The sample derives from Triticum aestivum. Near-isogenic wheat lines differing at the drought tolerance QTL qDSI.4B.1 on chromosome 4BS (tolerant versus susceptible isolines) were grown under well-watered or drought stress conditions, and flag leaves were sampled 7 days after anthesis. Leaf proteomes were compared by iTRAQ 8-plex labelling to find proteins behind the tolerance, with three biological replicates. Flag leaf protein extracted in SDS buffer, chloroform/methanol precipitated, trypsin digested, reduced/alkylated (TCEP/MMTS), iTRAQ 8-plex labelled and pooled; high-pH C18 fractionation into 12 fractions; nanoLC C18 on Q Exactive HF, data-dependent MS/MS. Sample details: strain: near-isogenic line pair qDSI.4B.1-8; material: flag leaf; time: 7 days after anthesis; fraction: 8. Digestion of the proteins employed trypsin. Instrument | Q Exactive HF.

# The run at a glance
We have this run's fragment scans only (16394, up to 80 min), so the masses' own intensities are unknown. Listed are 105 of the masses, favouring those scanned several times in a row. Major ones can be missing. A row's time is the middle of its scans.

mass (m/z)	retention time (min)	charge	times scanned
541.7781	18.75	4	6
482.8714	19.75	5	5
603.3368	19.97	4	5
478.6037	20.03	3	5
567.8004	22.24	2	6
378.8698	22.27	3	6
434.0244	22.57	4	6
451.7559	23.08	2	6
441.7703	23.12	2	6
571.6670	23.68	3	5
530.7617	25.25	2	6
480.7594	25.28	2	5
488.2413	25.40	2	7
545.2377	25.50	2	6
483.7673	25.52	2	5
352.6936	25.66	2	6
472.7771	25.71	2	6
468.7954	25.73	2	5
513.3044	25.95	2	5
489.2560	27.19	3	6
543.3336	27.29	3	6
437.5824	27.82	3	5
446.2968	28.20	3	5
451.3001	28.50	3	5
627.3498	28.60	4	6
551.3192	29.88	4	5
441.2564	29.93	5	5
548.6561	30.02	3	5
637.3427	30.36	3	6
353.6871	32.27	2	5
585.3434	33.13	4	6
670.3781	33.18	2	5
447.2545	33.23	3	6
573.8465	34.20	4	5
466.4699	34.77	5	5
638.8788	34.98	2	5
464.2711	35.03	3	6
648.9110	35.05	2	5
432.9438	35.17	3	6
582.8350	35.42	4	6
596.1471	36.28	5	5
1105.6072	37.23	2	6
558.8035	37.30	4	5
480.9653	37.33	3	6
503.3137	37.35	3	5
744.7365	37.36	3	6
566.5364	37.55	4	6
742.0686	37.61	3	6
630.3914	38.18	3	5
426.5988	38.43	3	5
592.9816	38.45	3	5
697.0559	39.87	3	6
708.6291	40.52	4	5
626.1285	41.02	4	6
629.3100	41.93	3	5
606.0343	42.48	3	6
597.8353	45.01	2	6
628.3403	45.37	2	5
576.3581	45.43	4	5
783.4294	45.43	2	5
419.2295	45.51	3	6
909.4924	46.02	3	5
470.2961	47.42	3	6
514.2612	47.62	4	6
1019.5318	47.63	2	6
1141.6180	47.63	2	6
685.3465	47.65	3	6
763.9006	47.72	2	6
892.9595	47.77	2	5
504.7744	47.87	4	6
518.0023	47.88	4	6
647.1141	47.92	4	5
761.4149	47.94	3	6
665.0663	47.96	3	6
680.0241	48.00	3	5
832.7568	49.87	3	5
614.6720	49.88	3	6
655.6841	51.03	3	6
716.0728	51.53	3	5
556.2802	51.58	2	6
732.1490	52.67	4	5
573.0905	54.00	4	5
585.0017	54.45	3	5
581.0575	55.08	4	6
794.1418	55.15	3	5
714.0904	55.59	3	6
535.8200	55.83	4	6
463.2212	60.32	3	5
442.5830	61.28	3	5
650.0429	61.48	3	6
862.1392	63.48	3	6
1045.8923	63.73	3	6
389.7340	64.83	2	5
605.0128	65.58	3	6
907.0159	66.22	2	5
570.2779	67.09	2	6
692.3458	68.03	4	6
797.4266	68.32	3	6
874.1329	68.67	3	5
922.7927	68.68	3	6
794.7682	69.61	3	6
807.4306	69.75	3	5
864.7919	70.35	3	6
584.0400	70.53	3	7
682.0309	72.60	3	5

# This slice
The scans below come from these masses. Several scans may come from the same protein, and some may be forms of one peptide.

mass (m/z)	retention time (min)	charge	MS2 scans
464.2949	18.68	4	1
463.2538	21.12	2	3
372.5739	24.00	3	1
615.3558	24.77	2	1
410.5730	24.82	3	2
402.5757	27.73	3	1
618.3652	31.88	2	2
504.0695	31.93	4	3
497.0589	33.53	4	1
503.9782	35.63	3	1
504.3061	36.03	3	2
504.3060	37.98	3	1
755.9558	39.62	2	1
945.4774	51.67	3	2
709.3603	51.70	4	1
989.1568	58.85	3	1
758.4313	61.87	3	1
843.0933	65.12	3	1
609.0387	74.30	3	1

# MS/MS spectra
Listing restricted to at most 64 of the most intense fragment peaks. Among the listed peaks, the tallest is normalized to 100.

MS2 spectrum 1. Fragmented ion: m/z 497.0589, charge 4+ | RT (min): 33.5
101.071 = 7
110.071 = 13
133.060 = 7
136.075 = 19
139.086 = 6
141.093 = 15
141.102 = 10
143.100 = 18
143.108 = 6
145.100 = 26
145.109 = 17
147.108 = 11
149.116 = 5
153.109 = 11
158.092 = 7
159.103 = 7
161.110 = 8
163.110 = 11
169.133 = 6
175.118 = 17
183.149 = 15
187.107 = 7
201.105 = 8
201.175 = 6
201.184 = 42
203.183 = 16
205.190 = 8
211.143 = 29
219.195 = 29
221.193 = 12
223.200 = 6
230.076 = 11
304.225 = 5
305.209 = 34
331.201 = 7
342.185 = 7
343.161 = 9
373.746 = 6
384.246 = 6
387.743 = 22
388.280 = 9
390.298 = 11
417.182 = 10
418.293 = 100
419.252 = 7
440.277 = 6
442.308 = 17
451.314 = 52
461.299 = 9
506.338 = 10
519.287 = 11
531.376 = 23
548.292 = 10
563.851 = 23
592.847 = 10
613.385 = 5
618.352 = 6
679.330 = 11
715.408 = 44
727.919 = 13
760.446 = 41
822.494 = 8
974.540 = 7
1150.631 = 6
Peptide call: [iTRAQ8plex]-LLGGDVDQK[iTRAQ8plex]K[iTRAQ8plex] (prob. 0.99)
From: Calreticulin (CAMPLR22A2D_LOCUS5386, A0A9R1J9A2)
Ions assigned: y1 451.314, y2++ 442.308, y3++ 506.338, y4++ 563.851, y5++ 613.385, y8++ 727.919, b1 418.293, b2 531.376, b5 760.446, b7 974.540, a1 390.298, int. GGD 230.076, int. VDQ 343.161, imm(Q) 101.071, tag ion 305.209

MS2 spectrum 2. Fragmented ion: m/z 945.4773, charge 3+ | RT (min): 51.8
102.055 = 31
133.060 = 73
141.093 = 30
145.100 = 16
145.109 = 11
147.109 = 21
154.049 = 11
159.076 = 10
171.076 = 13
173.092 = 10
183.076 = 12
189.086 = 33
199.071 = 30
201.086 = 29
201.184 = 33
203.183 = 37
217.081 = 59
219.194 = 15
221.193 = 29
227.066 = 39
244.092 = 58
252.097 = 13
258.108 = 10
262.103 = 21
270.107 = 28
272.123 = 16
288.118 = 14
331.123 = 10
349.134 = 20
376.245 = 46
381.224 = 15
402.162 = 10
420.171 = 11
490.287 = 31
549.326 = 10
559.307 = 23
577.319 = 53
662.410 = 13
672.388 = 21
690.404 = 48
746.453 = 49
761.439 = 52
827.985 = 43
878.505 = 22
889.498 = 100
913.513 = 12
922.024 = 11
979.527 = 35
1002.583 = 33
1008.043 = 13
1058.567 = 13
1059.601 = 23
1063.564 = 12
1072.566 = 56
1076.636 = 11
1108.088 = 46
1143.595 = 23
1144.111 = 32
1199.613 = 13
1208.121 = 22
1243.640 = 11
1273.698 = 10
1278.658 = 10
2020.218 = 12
Peptide call: [iTRAQ8plex]-ANSLAQLGK[iTRAQ8plex]YTSDGEAAEASEN (prob. 0.99)
From: Fructose-bisphosphate aldolase (FBA6, A0A9R1GUC0)
Ions assigned: y1 133.060, y2 262.103, y3 349.134, y4 420.171, b1 376.245, b2 490.287, b3 577.319, b4 690.404, b5 761.439, b6 889.498, b7 1002.583, b8 1059.601, b9++ 746.453, b10++ 827.985, b11++ 878.505, b12++ 922.024, b13++ 979.527, b14++ 1008.043, b15++ 1072.566, b16++ 1108.088, b17++ 1143.595, b18++ 1208.121, b19++ 1243.640, y2-H2O 244.092, y3-H2O 331.123, y4-H2O 402.162, b3-H2O 559.307, b4-H2O 672.388, b12-NH3++ 913.513, b15-H2O++ 1063.564, b18-NH3++ 1199.613, b20-NH3++ 1278.658, a3 549.326, a4 662.410, int. AS 159.076, int. TS-H2O 171.076, int. EA-CO 173.092, int. EA-H2O 183.076, int. TS 189.086, int. SE-H2O 199.071, int. EA 201.086, int. SE 217.081, int. GEA 258.108, int. EAS-H2O 270.107, int. EAA 272.123, int. EAS 288.118, imm(E) 102.055

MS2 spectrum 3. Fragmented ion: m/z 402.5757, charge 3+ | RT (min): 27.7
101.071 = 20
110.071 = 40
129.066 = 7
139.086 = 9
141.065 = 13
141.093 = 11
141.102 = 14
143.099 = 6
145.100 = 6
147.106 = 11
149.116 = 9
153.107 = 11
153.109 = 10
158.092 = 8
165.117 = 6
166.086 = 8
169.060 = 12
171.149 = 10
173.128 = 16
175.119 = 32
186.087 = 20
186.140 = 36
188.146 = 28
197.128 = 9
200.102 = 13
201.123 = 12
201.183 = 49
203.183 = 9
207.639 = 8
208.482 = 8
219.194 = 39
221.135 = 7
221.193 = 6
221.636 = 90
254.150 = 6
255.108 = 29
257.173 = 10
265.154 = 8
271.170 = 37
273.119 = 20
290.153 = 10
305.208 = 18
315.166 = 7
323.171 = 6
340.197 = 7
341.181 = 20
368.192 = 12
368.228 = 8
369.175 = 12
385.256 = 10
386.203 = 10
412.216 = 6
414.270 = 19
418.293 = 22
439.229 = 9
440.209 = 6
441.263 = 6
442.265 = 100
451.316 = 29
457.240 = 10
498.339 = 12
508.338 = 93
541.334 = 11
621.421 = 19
Peptide call: ANSLAQLGK[iTRAQ8plex] (prob. 0.99)
From: Fructose-bisphosphate aldolase (FBA6, A0A9R1GUC0)
Ions assigned: y1 451.316, y2 508.338, y3 621.421, b2 186.087, b3 273.119, b4 386.203, b5 457.240, b2-NH3 169.060, b3-H2O 255.108, b4-H2O 368.192, b4-NH3 369.175, b5-H2O 439.229, b5-NH3 440.209, a2 158.092, int. NSL 315.166, imm(Q) 101.071

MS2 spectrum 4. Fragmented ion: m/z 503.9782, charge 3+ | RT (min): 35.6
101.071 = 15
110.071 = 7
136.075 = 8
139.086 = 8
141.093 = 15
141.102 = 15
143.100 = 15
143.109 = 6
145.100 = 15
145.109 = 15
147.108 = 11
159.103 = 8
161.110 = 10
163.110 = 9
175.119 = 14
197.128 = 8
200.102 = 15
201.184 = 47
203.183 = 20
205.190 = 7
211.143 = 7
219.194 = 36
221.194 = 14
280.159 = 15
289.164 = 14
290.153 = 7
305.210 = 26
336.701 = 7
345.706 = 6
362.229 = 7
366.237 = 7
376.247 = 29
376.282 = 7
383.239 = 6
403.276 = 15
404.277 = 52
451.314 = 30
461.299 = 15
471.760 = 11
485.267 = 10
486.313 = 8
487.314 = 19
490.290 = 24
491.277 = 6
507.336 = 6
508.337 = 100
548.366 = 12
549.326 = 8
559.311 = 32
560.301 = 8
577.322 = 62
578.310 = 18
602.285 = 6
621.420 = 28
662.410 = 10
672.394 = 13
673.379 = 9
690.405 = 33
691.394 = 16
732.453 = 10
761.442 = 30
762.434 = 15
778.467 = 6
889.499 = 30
Compared with scan 3, this peptide measures about 304.21 Da heavier. Recurring here: that scan's y1, y2 and y3. Shifted by that mass: scan 3's b2 to 490.290, b3 to 577.322, b4 to 690.405, b5 to 761.442.
Peptide call: [iTRAQ8plex]-ANSLAQLGK[iTRAQ8plex] (prob. 0.99)
From: Fructose-bisphosphate aldolase (FBA6, A0A9R1GUC0)
Ions assigned: y1 451.314, y2 508.337, y3 621.420, b1 376.247, b2 490.290, b3 577.322, b4 690.405, b5 761.442, b6 889.499, y4-NH3 732.453, b3-H2O 559.311, b4-H2O 672.394, b4-NH3 673.379, a3 549.326, a4 662.410, int. AQ 200.102, imm(Q) 101.071, tag ion 305.210

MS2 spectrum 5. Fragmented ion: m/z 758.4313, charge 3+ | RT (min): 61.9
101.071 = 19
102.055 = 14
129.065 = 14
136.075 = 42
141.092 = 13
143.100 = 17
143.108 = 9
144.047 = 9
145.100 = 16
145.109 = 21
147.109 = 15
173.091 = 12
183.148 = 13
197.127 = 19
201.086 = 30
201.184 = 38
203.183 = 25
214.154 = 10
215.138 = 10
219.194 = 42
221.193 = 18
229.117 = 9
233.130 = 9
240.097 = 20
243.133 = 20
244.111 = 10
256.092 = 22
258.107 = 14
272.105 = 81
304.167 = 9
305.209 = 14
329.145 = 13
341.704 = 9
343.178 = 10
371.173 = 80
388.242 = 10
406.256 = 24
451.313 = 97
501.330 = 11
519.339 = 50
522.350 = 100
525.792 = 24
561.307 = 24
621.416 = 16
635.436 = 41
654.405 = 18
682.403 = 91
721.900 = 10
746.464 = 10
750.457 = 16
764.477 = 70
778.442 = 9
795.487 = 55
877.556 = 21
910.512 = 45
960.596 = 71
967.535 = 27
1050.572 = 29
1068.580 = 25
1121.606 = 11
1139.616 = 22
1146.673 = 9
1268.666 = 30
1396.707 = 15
Peptide call: [iTRAQ8plex]-TLYIDGTAEQIEIAK[iTRAQ8plex] (prob. 0.99)
From: K Homology domain-containing protein (CFC21_092533, A0A9R1LIS4)
Ions assigned: y1 451.313, y2 522.350, y3 635.436, y4 764.477, y5 877.556, b1 406.256, b2 519.339, b3 682.403, b4 795.487, b5 910.512, b6 967.535, b7 1068.580, b8 1139.616, b9 1268.666, b10 1396.707, y4-H2O 746.464, b2-H2O 501.330, b7-H2O 1050.572, b8-H2O 1121.606, a3 654.405, int. TA 173.091, int. AE 201.086, int. IE-CO 215.138, int. ID 229.117, int. EQ-H2O 240.097, int. IE 243.133, int. EQ 258.107, int. AEQ 329.145, imm(Q) 101.071, imm(E) 102.055, imm(Y) 136.075, tag ion 305.209

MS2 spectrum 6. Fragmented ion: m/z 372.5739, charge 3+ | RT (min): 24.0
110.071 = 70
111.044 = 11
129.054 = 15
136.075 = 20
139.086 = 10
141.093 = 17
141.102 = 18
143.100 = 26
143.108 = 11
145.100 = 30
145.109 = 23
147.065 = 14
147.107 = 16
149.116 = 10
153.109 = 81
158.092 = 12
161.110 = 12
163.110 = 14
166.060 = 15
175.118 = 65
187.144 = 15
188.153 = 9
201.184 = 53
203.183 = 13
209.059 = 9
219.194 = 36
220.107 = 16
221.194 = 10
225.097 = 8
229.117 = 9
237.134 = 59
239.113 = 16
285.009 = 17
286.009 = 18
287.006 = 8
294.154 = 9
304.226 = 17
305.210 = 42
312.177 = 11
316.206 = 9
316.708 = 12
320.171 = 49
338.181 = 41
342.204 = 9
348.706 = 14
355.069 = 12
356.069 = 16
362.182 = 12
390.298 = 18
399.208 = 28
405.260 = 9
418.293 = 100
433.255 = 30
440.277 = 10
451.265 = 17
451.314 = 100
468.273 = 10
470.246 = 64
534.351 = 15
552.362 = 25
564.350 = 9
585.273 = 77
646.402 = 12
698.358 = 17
Peptide call: VHTILTK[iTRAQ8plex] (prob. 0.98)
From: Calreticulin (CAMPLR22A2D_LOCUS5386, A0A9R1J9A2)
Ions assigned: y1 451.314, y2 552.362, b2 237.134, b3 338.181, b4 451.265, b5 564.350, y2-H2O 534.351, b3-H2O 320.171, b4-H2O 433.255, imm(H) 110.071, tag ion 305.210

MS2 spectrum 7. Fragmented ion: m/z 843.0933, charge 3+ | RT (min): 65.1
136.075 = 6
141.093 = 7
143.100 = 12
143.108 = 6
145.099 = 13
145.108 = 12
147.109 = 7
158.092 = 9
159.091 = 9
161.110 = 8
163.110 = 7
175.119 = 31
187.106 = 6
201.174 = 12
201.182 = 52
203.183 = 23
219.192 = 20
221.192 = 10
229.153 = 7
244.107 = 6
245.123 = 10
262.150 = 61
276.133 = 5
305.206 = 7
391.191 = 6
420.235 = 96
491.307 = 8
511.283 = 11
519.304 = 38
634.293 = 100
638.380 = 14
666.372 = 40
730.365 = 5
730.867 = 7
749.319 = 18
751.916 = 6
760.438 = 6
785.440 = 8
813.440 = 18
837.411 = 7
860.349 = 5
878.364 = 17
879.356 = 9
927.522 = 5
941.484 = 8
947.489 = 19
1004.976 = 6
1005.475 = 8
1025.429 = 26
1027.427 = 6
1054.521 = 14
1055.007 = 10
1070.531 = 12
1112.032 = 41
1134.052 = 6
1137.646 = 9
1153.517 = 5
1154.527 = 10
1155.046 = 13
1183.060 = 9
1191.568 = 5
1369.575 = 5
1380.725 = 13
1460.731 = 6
Peptide call: [iTRAQ8plex]-DVFFQEK[iTRAQ8plex]FEDGWESR (prob. 0.99)
From: Calreticulin (CAMPLR22A2D_LOCUS5386, A0A9R1J9A2)
Ions assigned: y1 175.119, y2 262.150, y3 391.191, y5 634.293, y6 749.319, y7 878.364, y8 1025.429, y13++ 1004.976, y14++ 1054.521, b1 420.235, b2 519.304, b3 666.372, b4 813.440, b5 941.484, b6 1070.531, b7++ 751.916, b10++ 947.489, y1-NH3 158.092, y2-NH3 245.123, y7-H2O 860.349, a2 491.307, a3 638.380, a4 785.440, prec-NH3+++ 837.411, int. GW 244.107, int. FQ 276.133, imm(W) 159.091, y13++ M+1 1005.475

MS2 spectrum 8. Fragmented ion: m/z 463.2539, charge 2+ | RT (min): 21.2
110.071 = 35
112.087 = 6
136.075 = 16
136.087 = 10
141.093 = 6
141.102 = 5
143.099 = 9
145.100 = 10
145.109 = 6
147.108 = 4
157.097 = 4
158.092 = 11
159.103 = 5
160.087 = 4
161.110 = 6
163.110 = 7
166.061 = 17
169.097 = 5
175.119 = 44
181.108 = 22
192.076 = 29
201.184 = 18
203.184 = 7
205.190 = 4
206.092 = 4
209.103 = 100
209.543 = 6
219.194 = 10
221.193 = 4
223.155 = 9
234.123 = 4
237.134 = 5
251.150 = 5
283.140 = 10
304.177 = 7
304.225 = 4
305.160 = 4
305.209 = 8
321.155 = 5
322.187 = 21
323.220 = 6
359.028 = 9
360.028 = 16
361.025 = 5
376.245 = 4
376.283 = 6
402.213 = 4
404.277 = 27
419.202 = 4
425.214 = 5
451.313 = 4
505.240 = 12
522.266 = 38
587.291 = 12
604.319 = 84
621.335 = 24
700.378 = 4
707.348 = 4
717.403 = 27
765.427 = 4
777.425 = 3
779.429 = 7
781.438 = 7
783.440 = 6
Peptide call: AHLPANFR (prob. 0.95)
From: H15 domain-containing protein (LOC123123238, A0A3B6N111)
Ions assigned: y1 175.119, y6 717.403, b2 209.103, b3 322.187, b6 604.319, y1-NH3 158.092, y2-NH3 305.160, y3-NH3 419.202, y6-NH3 700.378, b3-H2O 304.177, b6-NH3 587.291, a2 181.108, int. PA-CO 141.102, int. PA 169.097, int. HL-CO 223.155, int. HL 251.150, int. PAN 283.140, imm(H) 110.071, imm(R-NH3) 112.087

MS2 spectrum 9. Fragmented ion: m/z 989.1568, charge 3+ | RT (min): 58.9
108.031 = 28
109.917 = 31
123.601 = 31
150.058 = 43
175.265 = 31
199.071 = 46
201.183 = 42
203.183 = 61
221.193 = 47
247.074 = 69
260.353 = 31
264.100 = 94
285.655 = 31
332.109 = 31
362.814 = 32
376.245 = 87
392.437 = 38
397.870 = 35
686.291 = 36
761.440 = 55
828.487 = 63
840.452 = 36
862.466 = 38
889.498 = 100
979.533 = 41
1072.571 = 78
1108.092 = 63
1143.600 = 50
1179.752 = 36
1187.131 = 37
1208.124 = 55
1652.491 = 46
Relative to scan 2, this peptide measures about 131.04 Da heavier. The peaks in common include scan 2's b1, b5, b6, b13++, b15++, b16++, b17++ and b18++. Moved by the same mass: scan 2's y1 to 264.100 (y2 here).
Peptide call: [iTRAQ8plex]-ANSLAQLGK[iTRAQ8plex]YTSDGEAAEASENM (prob. 0.90)
From: Fructose-bisphosphate aldolase (FBA6, A0A9R1GUC0)
Ions assigned: y1 150.058, y2 264.100, b1 376.245, b5 761.440, b6 889.498, b13++ 979.533, b15++ 1072.571, b16++ 1108.092, b17++ 1143.600, b18++ 1208.124, y2-NH3 247.074

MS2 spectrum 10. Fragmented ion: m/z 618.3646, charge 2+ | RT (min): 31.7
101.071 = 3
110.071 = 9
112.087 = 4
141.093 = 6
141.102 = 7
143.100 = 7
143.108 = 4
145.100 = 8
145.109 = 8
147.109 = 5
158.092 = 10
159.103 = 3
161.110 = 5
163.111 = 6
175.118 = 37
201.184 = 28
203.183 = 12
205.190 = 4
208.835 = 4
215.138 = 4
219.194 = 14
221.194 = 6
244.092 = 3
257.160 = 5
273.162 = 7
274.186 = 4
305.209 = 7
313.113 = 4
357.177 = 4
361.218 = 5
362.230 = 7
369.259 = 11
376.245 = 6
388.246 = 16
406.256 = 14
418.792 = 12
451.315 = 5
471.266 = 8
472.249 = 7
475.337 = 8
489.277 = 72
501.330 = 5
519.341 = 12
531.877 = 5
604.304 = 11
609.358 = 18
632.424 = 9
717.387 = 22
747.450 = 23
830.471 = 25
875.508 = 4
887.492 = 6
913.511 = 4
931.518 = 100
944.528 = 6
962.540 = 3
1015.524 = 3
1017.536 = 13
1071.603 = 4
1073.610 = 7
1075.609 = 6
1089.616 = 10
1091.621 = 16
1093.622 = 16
Peptide call: [iTRAQ8plex]-TILDQSVR (prob. 0.99)
From: Uncharacterized protein (A0A3B6C3E2)
Ions assigned: y1 175.118, y2 274.186, y3 361.218, y4 489.277, y5 604.304, y6 717.387, y7 830.471, b1 406.256, b2 519.341, b3 632.424, b4 747.450, b5 875.508, b6 962.540, y1-NH3 158.092, y2-NH3 257.160, y4-H2O 471.266, y4-NH3 472.249, b2-H2O 501.330, b6-H2O 944.528, prec-H2O++ 609.358, int. DQ 244.092, int. LDQ 357.177, imm(Q) 101.071, imm(R-NH3) 112.087, tag ion 305.209

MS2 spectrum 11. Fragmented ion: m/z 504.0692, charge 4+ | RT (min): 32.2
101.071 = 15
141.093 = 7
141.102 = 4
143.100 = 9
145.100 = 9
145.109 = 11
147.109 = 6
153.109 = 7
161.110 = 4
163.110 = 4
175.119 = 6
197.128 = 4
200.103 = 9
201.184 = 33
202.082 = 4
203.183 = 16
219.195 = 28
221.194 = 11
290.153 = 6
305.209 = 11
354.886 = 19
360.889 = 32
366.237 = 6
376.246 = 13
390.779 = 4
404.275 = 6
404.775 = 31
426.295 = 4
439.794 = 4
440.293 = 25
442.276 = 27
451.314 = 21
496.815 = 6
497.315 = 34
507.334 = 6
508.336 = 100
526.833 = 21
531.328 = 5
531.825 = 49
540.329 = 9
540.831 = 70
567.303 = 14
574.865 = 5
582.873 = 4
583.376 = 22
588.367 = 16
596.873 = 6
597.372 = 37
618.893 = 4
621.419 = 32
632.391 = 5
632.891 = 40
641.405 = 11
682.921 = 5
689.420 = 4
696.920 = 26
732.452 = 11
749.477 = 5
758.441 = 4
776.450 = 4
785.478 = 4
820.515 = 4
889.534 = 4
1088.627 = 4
Against scan 4, this peptide measures about 503.33 Da heavier. Shared peaks include scan 4's b1, y1, y2 and y3.
Peptide call: [iTRAQ8plex]-AK[iTRAQ8plex]ANSLAQLGK[iTRAQ8plex] (prob. 0.99)
From: Fructose-bisphosphate aldolase (FBA6, A0A9R1GUC0)
Ions assigned: y1 451.314, y2 508.336, y3 621.419, y4 749.477, y5 820.515, b1 376.246, b2++ 404.775, b3++ 440.293, b4++ 497.315, b5++ 540.831, b6++ 597.372, b7++ 632.891, b8++ 696.920, y4-NH3 732.452, b5-H2O++ 531.825, b6-H2O++ 588.367, int. AQ 200.103, int. NS 202.082, imm(Q) 101.071, tag ion 305.209

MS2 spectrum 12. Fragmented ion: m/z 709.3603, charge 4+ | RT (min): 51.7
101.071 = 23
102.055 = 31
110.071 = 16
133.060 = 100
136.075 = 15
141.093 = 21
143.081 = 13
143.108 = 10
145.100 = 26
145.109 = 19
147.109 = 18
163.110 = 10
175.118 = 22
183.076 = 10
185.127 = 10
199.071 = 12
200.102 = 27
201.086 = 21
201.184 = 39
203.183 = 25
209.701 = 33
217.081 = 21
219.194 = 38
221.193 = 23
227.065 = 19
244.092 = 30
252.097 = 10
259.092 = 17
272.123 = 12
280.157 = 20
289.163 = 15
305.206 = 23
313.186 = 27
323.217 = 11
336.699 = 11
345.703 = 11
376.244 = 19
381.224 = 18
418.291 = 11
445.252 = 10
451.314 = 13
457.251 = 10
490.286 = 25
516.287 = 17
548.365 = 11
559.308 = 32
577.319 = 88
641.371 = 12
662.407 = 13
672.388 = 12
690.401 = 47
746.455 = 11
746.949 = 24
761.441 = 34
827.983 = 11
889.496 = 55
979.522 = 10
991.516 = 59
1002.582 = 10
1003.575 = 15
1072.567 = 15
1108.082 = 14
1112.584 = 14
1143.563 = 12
Same neutral mass as scan 2, at another charge and at about the same time. Shared peaks include scan 2's b6, b7, b9++, b10++, b13++, b15++, b16++ and y1.
Peptide call: [iTRAQ8plex]-ANSLAQLGK[iTRAQ8plex]YTSDGEAAEASEN (prob. 0.99)
From: Fructose-bisphosphate aldolase (FBA6, A0A9R1GUC0)
Ions assigned: y1 133.060, b1 376.244, b2 490.286, b3 577.319, b4 690.401, b5 761.441, b6 889.496, b7 1002.582, b9++ 746.455, b10++ 827.983, b13++ 979.522, b15++ 1072.567, b16++ 1108.082, y2-H2O 244.092, b3-H2O 559.308, b4-H2O 672.388, a4 662.407, int. EAA 272.123, int. LAQ 313.186, imm(Q) 101.071, imm(E) 102.055, imm(Y) 136.075

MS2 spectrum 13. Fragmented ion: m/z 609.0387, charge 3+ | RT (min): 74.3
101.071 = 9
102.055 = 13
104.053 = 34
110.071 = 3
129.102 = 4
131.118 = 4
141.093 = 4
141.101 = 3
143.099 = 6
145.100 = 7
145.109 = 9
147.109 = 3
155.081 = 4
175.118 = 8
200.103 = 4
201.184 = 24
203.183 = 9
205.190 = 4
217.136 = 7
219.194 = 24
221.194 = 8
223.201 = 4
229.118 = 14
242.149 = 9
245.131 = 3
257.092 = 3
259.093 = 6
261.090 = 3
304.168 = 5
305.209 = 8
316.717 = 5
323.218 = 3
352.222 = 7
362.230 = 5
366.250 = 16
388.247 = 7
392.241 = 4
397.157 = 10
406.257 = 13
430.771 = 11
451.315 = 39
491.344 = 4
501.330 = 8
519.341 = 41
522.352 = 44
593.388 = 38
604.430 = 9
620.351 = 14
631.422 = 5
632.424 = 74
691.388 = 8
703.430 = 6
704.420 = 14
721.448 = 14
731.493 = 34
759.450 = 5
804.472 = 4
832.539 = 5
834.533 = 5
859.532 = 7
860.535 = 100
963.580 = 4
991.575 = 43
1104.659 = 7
Peptide call: [iTRAQ8plex]-TLIVEMLQAAK[iTRAQ8plex] (prob. 0.99)
From: Uncharacterized protein (A0A3B6C3E2)
Ions assigned: y1 451.315, y2 522.352, y3 593.388, y4 721.448, y5 834.533, b1 406.257, b2 519.341, b3 632.424, b4 731.493, b5 860.535, b6 991.575, b7 1104.659, y4-NH3 704.420, b2-H2O 501.330, a2 491.344, a3 604.430, a5 832.539, a6 963.580, int. QA 200.103, int. ML-CO 217.136, int. VE 229.118, int. LQ 242.149, int. ML 245.131, int. EM 261.090, imm(Q) 101.071, imm(E) 102.055, imm(M) 104.053, tag ion 305.209

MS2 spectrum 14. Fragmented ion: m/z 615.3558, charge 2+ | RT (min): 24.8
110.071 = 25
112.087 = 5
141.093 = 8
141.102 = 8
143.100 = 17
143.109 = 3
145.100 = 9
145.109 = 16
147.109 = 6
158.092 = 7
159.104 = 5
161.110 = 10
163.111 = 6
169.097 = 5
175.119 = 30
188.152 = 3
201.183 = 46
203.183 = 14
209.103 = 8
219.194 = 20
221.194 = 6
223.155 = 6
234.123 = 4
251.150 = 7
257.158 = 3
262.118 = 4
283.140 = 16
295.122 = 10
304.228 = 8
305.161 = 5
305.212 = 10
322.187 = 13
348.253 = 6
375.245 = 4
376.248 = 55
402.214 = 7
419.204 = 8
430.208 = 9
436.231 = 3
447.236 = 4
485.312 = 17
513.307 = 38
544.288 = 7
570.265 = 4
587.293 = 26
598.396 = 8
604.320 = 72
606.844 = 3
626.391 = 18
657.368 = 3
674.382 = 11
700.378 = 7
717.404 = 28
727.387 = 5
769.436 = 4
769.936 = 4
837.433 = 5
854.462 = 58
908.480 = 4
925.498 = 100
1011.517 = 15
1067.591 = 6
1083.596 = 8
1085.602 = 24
Compared with scan 8, this peptide measures about 304.20 Da heavier. The peaks in common include scan 8's y1 and y6. Shifted by that mass: scan 8's b2 to 513.307, b3 to 626.391.
Peptide call: [iTRAQ8plex]-AHLPANFR (prob. 0.99)
From: H15 domain-containing protein (LOC123123238, A0A3B6N111)
Ions assigned: y1 175.119, y2 322.187, y3 436.231, y5 604.320, y6 717.404, y7 854.462, b1 376.248, b2 513.307, b3 626.391, y1-NH3 158.092, y2-NH3 305.161, y3-NH3 419.204, y5-NH3 587.293, y6-NH3 700.378, y7-NH3 837.433, a1 348.253, a2 485.312, a3 598.396, prec-NH3++ 606.844, int. PA-CO 141.102, int. PA 169.097, int. HL-CO 223.155, int. NF-CO 234.123, int. HL 251.150, int. NF 262.118, int. PAN 283.140, int. PANF 430.208, imm(H) 110.071, imm(R-NH3) 112.087, tag ion 305.212

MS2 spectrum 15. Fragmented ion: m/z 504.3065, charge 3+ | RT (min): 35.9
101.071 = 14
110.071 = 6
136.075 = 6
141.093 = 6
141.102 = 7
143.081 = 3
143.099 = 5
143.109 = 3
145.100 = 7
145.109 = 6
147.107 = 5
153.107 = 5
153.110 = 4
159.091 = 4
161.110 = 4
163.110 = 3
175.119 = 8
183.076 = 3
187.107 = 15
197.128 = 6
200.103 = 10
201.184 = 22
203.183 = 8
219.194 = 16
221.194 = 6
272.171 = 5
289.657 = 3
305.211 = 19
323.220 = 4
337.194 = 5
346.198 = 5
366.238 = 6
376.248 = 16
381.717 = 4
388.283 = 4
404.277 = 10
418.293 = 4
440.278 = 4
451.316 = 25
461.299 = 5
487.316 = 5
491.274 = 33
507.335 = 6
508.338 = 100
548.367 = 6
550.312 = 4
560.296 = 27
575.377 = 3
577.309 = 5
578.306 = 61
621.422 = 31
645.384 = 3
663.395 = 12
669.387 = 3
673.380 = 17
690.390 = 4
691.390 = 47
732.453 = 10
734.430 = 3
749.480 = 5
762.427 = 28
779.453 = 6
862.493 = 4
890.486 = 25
Relative to scan 4, this peptide measures about 0.98 Da heavier. Shared peaks include scan 4's b1, y1, y2 and y3. Moved by the same mass: that scan's b2 to 491.274, b3 to 578.306, b4 to 691.390, b5 to 762.427, b6 to 890.486.
Peptide call: [iTRAQ8plex]-AN[Deamidated]SLAQLGK[iTRAQ8plex] (prob. 0.99)
From: Fructose-bisphosphate aldolase (FBA6, A0A9R1GUC0)
Ions assigned: y1 451.316, y2 508.338, y3 621.422, y4 749.480, b1 376.248, b2 491.274, b3 578.306, b4 691.390, b5 762.427, b6 890.486, y4-NH3 732.453, b3-H2O 560.296, b4-H2O 673.380, a3 550.312, a4 663.395, a5 734.430, a6 862.493, int. AQ 200.103, imm(Q) 101.071, tag ion 305.211

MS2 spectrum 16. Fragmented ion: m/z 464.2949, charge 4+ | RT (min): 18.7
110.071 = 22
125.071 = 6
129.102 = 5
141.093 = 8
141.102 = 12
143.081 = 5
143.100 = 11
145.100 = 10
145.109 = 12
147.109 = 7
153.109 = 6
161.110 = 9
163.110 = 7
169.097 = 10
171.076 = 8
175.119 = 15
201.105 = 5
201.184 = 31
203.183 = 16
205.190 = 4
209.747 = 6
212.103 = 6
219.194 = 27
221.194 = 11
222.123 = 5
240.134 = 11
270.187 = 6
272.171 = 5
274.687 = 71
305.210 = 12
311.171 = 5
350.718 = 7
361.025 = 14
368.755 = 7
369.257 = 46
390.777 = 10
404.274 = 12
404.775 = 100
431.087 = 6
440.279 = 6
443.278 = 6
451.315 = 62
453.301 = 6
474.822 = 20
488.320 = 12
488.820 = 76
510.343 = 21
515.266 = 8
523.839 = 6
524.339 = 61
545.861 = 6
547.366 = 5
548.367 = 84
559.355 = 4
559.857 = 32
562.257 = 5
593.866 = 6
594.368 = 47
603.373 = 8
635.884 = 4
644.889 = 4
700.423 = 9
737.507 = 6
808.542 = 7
Peptide call: [iTRAQ8plex]-K[iTRAQ8plex]APAAASTPK[iTRAQ8plex] (prob. 0.99)
From: H15 domain-containing protein (LOC123123238, A0A3B6N111)
Ions assigned: y1 451.315, y2 548.367, y2++ 274.687, b1 737.507, b1++ 369.257, b2 808.542, b2++ 404.775, b3++ 453.301, b4++ 488.820, b5++ 524.339, b6++ 559.857, b7++ 603.373, b7-H2O++ 594.368, b8-H2O++ 644.889, int. AP-CO 141.102, int. AA 143.081, int. AP 169.097, int. APA 240.134, int. APAA 311.171, tag ion 305.210

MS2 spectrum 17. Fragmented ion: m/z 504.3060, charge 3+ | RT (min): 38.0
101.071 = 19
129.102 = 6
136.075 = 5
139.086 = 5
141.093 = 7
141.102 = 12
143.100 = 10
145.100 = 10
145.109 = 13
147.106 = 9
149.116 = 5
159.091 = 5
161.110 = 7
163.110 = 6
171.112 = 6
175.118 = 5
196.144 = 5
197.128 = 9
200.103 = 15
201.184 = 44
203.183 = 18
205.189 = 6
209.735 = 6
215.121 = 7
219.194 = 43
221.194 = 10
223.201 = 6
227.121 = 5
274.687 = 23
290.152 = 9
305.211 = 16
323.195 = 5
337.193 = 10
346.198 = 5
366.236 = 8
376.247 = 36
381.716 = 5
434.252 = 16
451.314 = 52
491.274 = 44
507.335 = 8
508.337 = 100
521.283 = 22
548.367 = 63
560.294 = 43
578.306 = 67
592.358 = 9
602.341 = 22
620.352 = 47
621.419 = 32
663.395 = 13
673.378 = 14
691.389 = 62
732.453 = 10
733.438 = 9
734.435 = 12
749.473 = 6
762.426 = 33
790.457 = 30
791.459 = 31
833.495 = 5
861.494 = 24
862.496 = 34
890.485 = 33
Same precursor as scan 15, but 2 min later. The peaks in common include that scan's b3, b4, b5, b6, y1, y2, y3 and y4.
Peptide call: [iTRAQ8plex]-AN[Deamidated]SLAQLGK[iTRAQ8plex] (prob. 0.99)
From: Fructose-bisphosphate aldolase (FBA6, A0A9R1GUC0)
Ions assigned: y1 451.314, y2 508.337, y3 621.419, y4 749.473, b1 376.247, b2 491.274, b3 578.306, b4 691.389, b5 762.426, b6 890.485, y4-NH3 732.453, b3-H2O 560.294, b4-H2O 673.378, a4 663.395, a5 734.435, int. LG 171.112, int. AQ 200.103, imm(Q) 101.071, tag ion 305.211

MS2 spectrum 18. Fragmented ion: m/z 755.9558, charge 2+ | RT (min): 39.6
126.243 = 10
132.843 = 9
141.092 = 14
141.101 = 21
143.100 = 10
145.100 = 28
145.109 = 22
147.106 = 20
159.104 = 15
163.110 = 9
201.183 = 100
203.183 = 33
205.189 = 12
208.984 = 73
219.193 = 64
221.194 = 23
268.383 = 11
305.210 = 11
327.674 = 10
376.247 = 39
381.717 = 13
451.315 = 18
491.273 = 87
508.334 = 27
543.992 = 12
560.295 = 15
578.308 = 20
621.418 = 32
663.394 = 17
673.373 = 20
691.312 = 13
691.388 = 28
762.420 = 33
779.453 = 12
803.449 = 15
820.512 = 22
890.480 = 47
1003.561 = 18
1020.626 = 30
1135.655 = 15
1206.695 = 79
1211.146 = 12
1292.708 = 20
The same neutral mass as scan 15, at another charge, but 4 min later. Recurring here: that scan's b2, b3, b4, b5, b6, y1, y2 and y3.
Peptide call: [iTRAQ8plex]-AN[Deamidated]SLAQLGK[iTRAQ8plex] (prob. 0.99)
From: Fructose-bisphosphate aldolase (FBA6, A0A9R1GUC0)
Ions assigned: y1 451.315, y2 508.334, y3 621.418, y5 820.512, y7 1020.626, y8 1135.655, b1 376.247, b2 491.273, b3 578.308, b4 691.388, b5 762.420, b6 890.480, b7 1003.561, b3-H2O 560.295, b4-H2O 673.373, a4 663.394, tag ion 305.210

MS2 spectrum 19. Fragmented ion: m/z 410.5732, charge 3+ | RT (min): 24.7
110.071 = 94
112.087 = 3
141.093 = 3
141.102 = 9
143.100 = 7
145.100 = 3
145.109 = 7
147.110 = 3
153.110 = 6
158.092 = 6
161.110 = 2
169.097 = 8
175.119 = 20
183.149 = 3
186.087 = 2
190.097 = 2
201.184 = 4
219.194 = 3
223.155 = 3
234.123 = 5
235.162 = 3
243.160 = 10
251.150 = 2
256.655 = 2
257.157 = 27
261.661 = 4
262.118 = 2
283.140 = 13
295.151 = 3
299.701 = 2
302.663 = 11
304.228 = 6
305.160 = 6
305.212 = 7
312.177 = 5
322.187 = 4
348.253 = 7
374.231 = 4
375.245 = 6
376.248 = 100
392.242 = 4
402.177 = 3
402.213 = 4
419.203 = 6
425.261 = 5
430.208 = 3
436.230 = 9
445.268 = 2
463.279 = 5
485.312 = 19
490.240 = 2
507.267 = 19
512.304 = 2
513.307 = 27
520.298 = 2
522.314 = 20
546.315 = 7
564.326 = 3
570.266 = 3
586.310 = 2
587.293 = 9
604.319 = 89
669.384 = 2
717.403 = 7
The same neutral mass as scan 14, at another charge and at about the same time. The peaks in common include that scan's b1, b2, y1, y2, y3, y5 and y6.
Peptide call: [iTRAQ8plex]-AHLPANFR (prob. 0.99)
From: H15 domain-containing protein (LOC123123238, A0A3B6N111)
Ions assigned: y1 175.119, y2 322.187, y3 436.230, y4 507.267, y5 604.319, y5++ 302.663, y6 717.403, b1 376.248, b2 513.307, b2++ 257.157, y1-NH3 158.092, y2-NH3 305.160, y3-NH3 419.203, y4-NH3 490.240, y5-NH3 587.293, a1 348.253, a2 485.312, int. PA-CO 141.102, int. PA 169.097, int. AN 186.087, int. HL-CO 223.155, int. NF-CO 234.123, int. HL 251.150, int. NF 262.118, int. PAN 283.140, int. PANF 430.208, imm(H) 110.071, imm(R-NH3) 112.087, tag ion 305.212

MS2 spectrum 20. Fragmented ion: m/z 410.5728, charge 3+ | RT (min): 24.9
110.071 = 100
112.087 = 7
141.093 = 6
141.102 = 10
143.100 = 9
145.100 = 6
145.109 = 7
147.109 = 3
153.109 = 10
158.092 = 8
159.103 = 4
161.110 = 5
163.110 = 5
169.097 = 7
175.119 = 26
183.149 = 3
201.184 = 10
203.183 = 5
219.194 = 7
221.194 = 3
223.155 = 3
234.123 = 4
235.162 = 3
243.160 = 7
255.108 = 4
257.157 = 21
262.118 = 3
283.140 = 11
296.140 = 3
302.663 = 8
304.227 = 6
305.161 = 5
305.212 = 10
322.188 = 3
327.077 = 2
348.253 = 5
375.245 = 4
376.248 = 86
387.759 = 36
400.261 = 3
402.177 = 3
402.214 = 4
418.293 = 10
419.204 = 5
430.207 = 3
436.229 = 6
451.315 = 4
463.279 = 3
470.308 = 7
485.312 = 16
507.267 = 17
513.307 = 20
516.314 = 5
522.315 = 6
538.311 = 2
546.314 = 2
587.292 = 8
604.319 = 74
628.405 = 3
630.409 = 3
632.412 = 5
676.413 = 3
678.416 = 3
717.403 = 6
The same neutral mass as scan 14, in a different charge state and at about the same time. Recurring here: that scan's b1, b2, y1, y2, y3, y5 and y6.
Peptide call: [iTRAQ8plex]-AHLPANFR (prob. 0.99)
From: H15 domain-containing protein (LOC123123238, A0A3B6N111)
Ions assigned: y1 175.119, y2 322.188, y3 436.229, y4 507.267, y5 604.319, y5++ 302.663, y6 717.403, b1 376.248, b2 513.307, b2++ 257.157, y1-NH3 158.092, y2-NH3 305.161, y3-NH3 419.204, y5-NH3 587.292, a1 348.253, a2 485.312, int. PA-CO 141.102, int. PA 169.097, int. NF-CO 234.123, int. NF 262.118, int. PAN 283.140, int. PANF 430.207, imm(H) 110.071, imm(R-NH3) 112.087, tag ion 305.212

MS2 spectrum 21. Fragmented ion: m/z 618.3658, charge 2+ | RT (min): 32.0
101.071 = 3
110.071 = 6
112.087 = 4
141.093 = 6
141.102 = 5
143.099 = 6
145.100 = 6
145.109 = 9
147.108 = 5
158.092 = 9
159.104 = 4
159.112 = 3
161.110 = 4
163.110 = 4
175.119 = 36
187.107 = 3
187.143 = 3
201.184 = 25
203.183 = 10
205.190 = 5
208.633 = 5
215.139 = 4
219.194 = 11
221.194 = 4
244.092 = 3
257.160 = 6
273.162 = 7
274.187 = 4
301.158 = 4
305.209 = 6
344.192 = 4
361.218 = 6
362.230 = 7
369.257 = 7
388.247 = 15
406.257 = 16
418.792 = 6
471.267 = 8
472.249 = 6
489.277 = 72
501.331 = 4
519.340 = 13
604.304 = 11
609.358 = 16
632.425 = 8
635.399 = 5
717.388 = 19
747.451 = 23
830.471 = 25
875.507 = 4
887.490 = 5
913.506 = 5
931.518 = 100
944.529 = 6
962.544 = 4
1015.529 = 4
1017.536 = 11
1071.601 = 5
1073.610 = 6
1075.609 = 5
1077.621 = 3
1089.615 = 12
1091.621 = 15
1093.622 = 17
The same precursor as scan 10 and at about the same time. Recurring here: scan 10's b6, y1, y2, y3, y4, y5, y6 and y7.
Peptide call: [iTRAQ8plex]-TILDQSVR (prob. 0.99)
From: Uncharacterized protein (A0A3B6C3E2)
Ions assigned: y1 175.119, y2 274.187, y3 361.218, y4 489.277, y5 604.304, y6 717.388, y7 830.471, b1 406.257, b2 519.340, b3 632.425, b4 747.451, b5 875.507, b6 962.544, y1-NH3 158.092, y2-NH3 257.160, y3-NH3 344.192, y4-H2O 471.267, y4-NH3 472.249, b2-H2O 501.331, b6-H2O 944.529, prec-H2O++ 609.358, int. SV-CO 159.112, int. SV 187.107, int. DQ 244.092, imm(Q) 101.071, imm(R-NH3) 112.087

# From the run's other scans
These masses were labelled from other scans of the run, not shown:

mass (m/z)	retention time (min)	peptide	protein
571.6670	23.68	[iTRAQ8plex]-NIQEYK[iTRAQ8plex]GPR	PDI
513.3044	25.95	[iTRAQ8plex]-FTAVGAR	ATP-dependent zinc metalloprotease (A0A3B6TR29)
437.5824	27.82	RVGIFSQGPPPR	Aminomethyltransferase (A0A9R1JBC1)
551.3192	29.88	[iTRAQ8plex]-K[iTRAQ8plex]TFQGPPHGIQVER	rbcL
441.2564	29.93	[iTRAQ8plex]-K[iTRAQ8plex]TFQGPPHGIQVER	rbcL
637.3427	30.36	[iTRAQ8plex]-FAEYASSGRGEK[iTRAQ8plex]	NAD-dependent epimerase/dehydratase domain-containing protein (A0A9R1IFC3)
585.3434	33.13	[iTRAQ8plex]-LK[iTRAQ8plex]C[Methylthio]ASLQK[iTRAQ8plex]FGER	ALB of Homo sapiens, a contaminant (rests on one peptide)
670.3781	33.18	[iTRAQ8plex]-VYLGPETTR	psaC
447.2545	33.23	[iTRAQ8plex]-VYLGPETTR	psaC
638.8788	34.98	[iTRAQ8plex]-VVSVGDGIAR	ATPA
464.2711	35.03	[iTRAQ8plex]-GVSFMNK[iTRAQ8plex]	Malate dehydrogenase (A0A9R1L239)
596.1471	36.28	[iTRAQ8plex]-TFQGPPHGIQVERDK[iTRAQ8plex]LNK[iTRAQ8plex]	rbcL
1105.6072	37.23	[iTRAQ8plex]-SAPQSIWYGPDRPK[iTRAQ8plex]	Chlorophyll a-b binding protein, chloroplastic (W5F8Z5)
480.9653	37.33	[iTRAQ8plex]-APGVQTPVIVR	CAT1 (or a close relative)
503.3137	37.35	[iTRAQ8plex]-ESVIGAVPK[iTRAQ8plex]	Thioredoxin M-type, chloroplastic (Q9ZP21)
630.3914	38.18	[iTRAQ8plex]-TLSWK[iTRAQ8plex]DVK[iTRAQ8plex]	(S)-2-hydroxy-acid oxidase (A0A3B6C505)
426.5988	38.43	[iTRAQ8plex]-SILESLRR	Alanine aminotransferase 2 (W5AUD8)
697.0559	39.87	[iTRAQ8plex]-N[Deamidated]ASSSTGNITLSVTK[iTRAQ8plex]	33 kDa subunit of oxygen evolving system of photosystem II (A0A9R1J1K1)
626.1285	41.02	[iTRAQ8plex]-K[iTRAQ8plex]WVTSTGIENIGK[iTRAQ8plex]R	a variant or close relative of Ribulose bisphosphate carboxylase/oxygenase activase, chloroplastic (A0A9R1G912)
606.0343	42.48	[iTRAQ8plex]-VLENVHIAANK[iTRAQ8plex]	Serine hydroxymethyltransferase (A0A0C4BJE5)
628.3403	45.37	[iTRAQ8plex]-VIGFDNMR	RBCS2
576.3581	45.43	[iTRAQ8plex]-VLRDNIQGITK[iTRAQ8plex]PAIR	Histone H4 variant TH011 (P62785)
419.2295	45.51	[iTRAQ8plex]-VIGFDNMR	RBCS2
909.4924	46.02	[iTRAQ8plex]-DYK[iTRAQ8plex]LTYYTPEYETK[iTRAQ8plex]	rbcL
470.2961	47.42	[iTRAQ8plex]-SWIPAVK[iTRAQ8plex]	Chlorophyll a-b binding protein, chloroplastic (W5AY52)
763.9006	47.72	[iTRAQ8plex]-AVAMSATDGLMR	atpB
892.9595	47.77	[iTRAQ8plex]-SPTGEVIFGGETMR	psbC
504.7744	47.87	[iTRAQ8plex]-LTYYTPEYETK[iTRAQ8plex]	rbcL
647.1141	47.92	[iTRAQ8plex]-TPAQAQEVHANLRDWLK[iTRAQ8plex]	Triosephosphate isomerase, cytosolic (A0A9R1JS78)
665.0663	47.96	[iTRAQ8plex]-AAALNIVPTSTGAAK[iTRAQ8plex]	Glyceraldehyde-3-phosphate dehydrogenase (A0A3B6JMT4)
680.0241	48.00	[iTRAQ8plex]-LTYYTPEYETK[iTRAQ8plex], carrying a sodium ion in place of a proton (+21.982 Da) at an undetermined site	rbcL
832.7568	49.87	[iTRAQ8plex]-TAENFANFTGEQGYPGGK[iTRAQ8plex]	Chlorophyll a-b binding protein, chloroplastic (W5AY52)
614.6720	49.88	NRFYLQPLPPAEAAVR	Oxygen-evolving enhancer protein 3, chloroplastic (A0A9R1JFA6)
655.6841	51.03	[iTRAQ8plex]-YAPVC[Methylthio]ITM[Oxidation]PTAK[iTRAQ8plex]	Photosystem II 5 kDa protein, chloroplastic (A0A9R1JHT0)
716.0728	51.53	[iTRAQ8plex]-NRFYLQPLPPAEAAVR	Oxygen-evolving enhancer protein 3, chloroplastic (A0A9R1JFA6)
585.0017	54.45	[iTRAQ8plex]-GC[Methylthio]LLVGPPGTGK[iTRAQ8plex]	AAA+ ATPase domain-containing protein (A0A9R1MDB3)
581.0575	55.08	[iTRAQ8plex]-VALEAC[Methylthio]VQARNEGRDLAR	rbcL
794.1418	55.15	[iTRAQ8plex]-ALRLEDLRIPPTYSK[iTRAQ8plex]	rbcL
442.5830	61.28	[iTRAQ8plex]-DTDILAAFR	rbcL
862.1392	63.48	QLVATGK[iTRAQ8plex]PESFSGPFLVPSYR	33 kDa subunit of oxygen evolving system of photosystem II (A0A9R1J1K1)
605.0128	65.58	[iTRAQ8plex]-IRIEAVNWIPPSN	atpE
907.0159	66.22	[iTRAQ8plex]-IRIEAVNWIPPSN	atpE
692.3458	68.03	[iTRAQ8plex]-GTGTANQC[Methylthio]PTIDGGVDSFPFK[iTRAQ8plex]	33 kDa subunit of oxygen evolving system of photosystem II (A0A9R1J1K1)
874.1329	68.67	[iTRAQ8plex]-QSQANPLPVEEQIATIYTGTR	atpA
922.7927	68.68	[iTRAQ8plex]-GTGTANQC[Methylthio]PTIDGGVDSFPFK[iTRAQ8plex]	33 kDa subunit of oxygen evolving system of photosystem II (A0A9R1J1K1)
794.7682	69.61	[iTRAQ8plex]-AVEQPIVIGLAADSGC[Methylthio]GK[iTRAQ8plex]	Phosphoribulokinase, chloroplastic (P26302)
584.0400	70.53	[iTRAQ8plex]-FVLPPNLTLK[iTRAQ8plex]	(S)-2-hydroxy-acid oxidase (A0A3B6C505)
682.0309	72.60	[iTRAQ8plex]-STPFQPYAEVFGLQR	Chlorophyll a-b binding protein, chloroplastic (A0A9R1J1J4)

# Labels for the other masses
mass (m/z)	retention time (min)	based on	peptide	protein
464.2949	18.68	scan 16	[iTRAQ8plex]-K[iTRAQ8plex]APAAASTPK[iTRAQ8plex]	H15 domain-containing protein (A0A3B6N111)
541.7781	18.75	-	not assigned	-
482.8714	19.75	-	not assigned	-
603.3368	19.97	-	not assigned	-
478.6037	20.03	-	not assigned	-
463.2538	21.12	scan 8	AHLPANFR	H15 domain-containing protein (A0A3B6N111)
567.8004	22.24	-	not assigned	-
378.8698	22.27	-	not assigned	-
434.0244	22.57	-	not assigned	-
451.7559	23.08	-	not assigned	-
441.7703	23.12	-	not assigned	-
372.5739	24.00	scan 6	VHTILTK[iTRAQ8plex]	Calreticulin (A0A9R1J9A2)
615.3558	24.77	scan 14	[iTRAQ8plex]-AHLPANFR	H15 domain-containing protein (A0A3B6N111)
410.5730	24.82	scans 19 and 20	[iTRAQ8plex]-AHLPANFR	H15 domain-containing protein (A0A3B6N111)
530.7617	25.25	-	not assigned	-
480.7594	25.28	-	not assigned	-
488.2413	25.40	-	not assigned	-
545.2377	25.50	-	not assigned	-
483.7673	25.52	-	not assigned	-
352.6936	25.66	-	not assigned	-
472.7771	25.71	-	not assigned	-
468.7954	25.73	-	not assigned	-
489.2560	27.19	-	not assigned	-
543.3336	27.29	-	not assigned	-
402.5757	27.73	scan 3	ANSLAQLGK[iTRAQ8plex]	FBA6
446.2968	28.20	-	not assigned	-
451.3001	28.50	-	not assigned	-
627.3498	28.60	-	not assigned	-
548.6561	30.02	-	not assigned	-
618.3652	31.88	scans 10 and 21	[iTRAQ8plex]-TILDQSVR	Uncharacterized protein (A0A3B6C3E2)
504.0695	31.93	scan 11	[iTRAQ8plex]-AK[iTRAQ8plex]ANSLAQLGK[iTRAQ8plex]	FBA6
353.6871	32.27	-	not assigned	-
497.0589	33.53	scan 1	[iTRAQ8plex]-LLGGDVDQK[iTRAQ8plex]K[iTRAQ8plex]	Calreticulin (A0A9R1J9A2)
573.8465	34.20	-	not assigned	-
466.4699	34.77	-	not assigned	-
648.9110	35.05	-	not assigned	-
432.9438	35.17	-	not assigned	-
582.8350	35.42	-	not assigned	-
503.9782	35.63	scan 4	[iTRAQ8plex]-ANSLAQLGK[iTRAQ8plex]	FBA6
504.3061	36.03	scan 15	[iTRAQ8plex]-AN[Deamidated]SLAQLGK[iTRAQ8plex]	FBA6
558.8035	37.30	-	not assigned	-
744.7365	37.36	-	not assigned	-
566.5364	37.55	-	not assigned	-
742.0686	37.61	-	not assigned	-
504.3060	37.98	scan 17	[iTRAQ8plex]-AN[Deamidated]SLAQLGK[iTRAQ8plex]	FBA6
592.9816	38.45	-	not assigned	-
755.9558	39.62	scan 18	[iTRAQ8plex]-AN[Deamidated]SLAQLGK[iTRAQ8plex]	FBA6
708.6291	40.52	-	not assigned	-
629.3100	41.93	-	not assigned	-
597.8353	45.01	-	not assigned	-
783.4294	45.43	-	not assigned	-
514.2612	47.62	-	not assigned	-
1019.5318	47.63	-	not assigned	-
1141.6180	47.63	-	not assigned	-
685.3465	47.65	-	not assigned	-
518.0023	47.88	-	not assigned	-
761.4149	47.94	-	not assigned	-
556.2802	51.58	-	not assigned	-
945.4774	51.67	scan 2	[iTRAQ8plex]-ANSLAQLGK[iTRAQ8plex]YTSDGEAAEASEN	FBA6
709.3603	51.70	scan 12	[iTRAQ8plex]-ANSLAQLGK[iTRAQ8plex]YTSDGEAAEASEN	FBA6
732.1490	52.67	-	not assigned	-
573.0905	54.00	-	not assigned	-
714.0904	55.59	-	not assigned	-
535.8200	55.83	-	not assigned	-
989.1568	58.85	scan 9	[iTRAQ8plex]-ANSLAQLGK[iTRAQ8plex]YTSDGEAAEASENM	FBA6
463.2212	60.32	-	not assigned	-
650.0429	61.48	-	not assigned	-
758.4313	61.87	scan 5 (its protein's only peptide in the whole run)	[iTRAQ8plex]-TLYIDGTAEQIEIAK[iTRAQ8plex]	K Homology domain-containing protein (A0A9R1LIS4) (rests on one peptide)
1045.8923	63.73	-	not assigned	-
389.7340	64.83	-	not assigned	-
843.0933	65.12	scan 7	[iTRAQ8plex]-DVFFQEK[iTRAQ8plex]FEDGWESR	Calreticulin (A0A9R1J9A2)
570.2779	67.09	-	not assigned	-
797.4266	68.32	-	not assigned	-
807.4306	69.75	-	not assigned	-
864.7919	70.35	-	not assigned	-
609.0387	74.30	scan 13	[iTRAQ8plex]-TLIVEMLQAAK[iTRAQ8plex]	Uncharacterized protein (A0A3B6C3E2)

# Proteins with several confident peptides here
- Scans 1, 6 and 7: 3 peptides of Calreticulin (CAMPLR22A2D_LOCUS5386, A0A9R1J9A2). These scans cover residues 26-40, 118-127 and 150-156 of its 415 residues.
- Scans 2, 3, 4, 9, 11, 12, 15, 17 and 18: 4 peptides of Fructose-bisphosphate aldolase (FBA6, A0A9R1GUC0). These scans cover residues 357-381 of its 388 residues.
- Scans 8, 14, 16, 19 and 20: 2 peptides of H15 domain-containing protein (LOC123123238, A0A3B6N111). These scans cover residues 102-109 and 244-253 of its 284 residues.
- Scans 10, 13 and 21: 2 peptides of Uncharacterized protein (A0A3B6C3E2). These scans cover residues 110-117 and 330-340 of its 343 residues.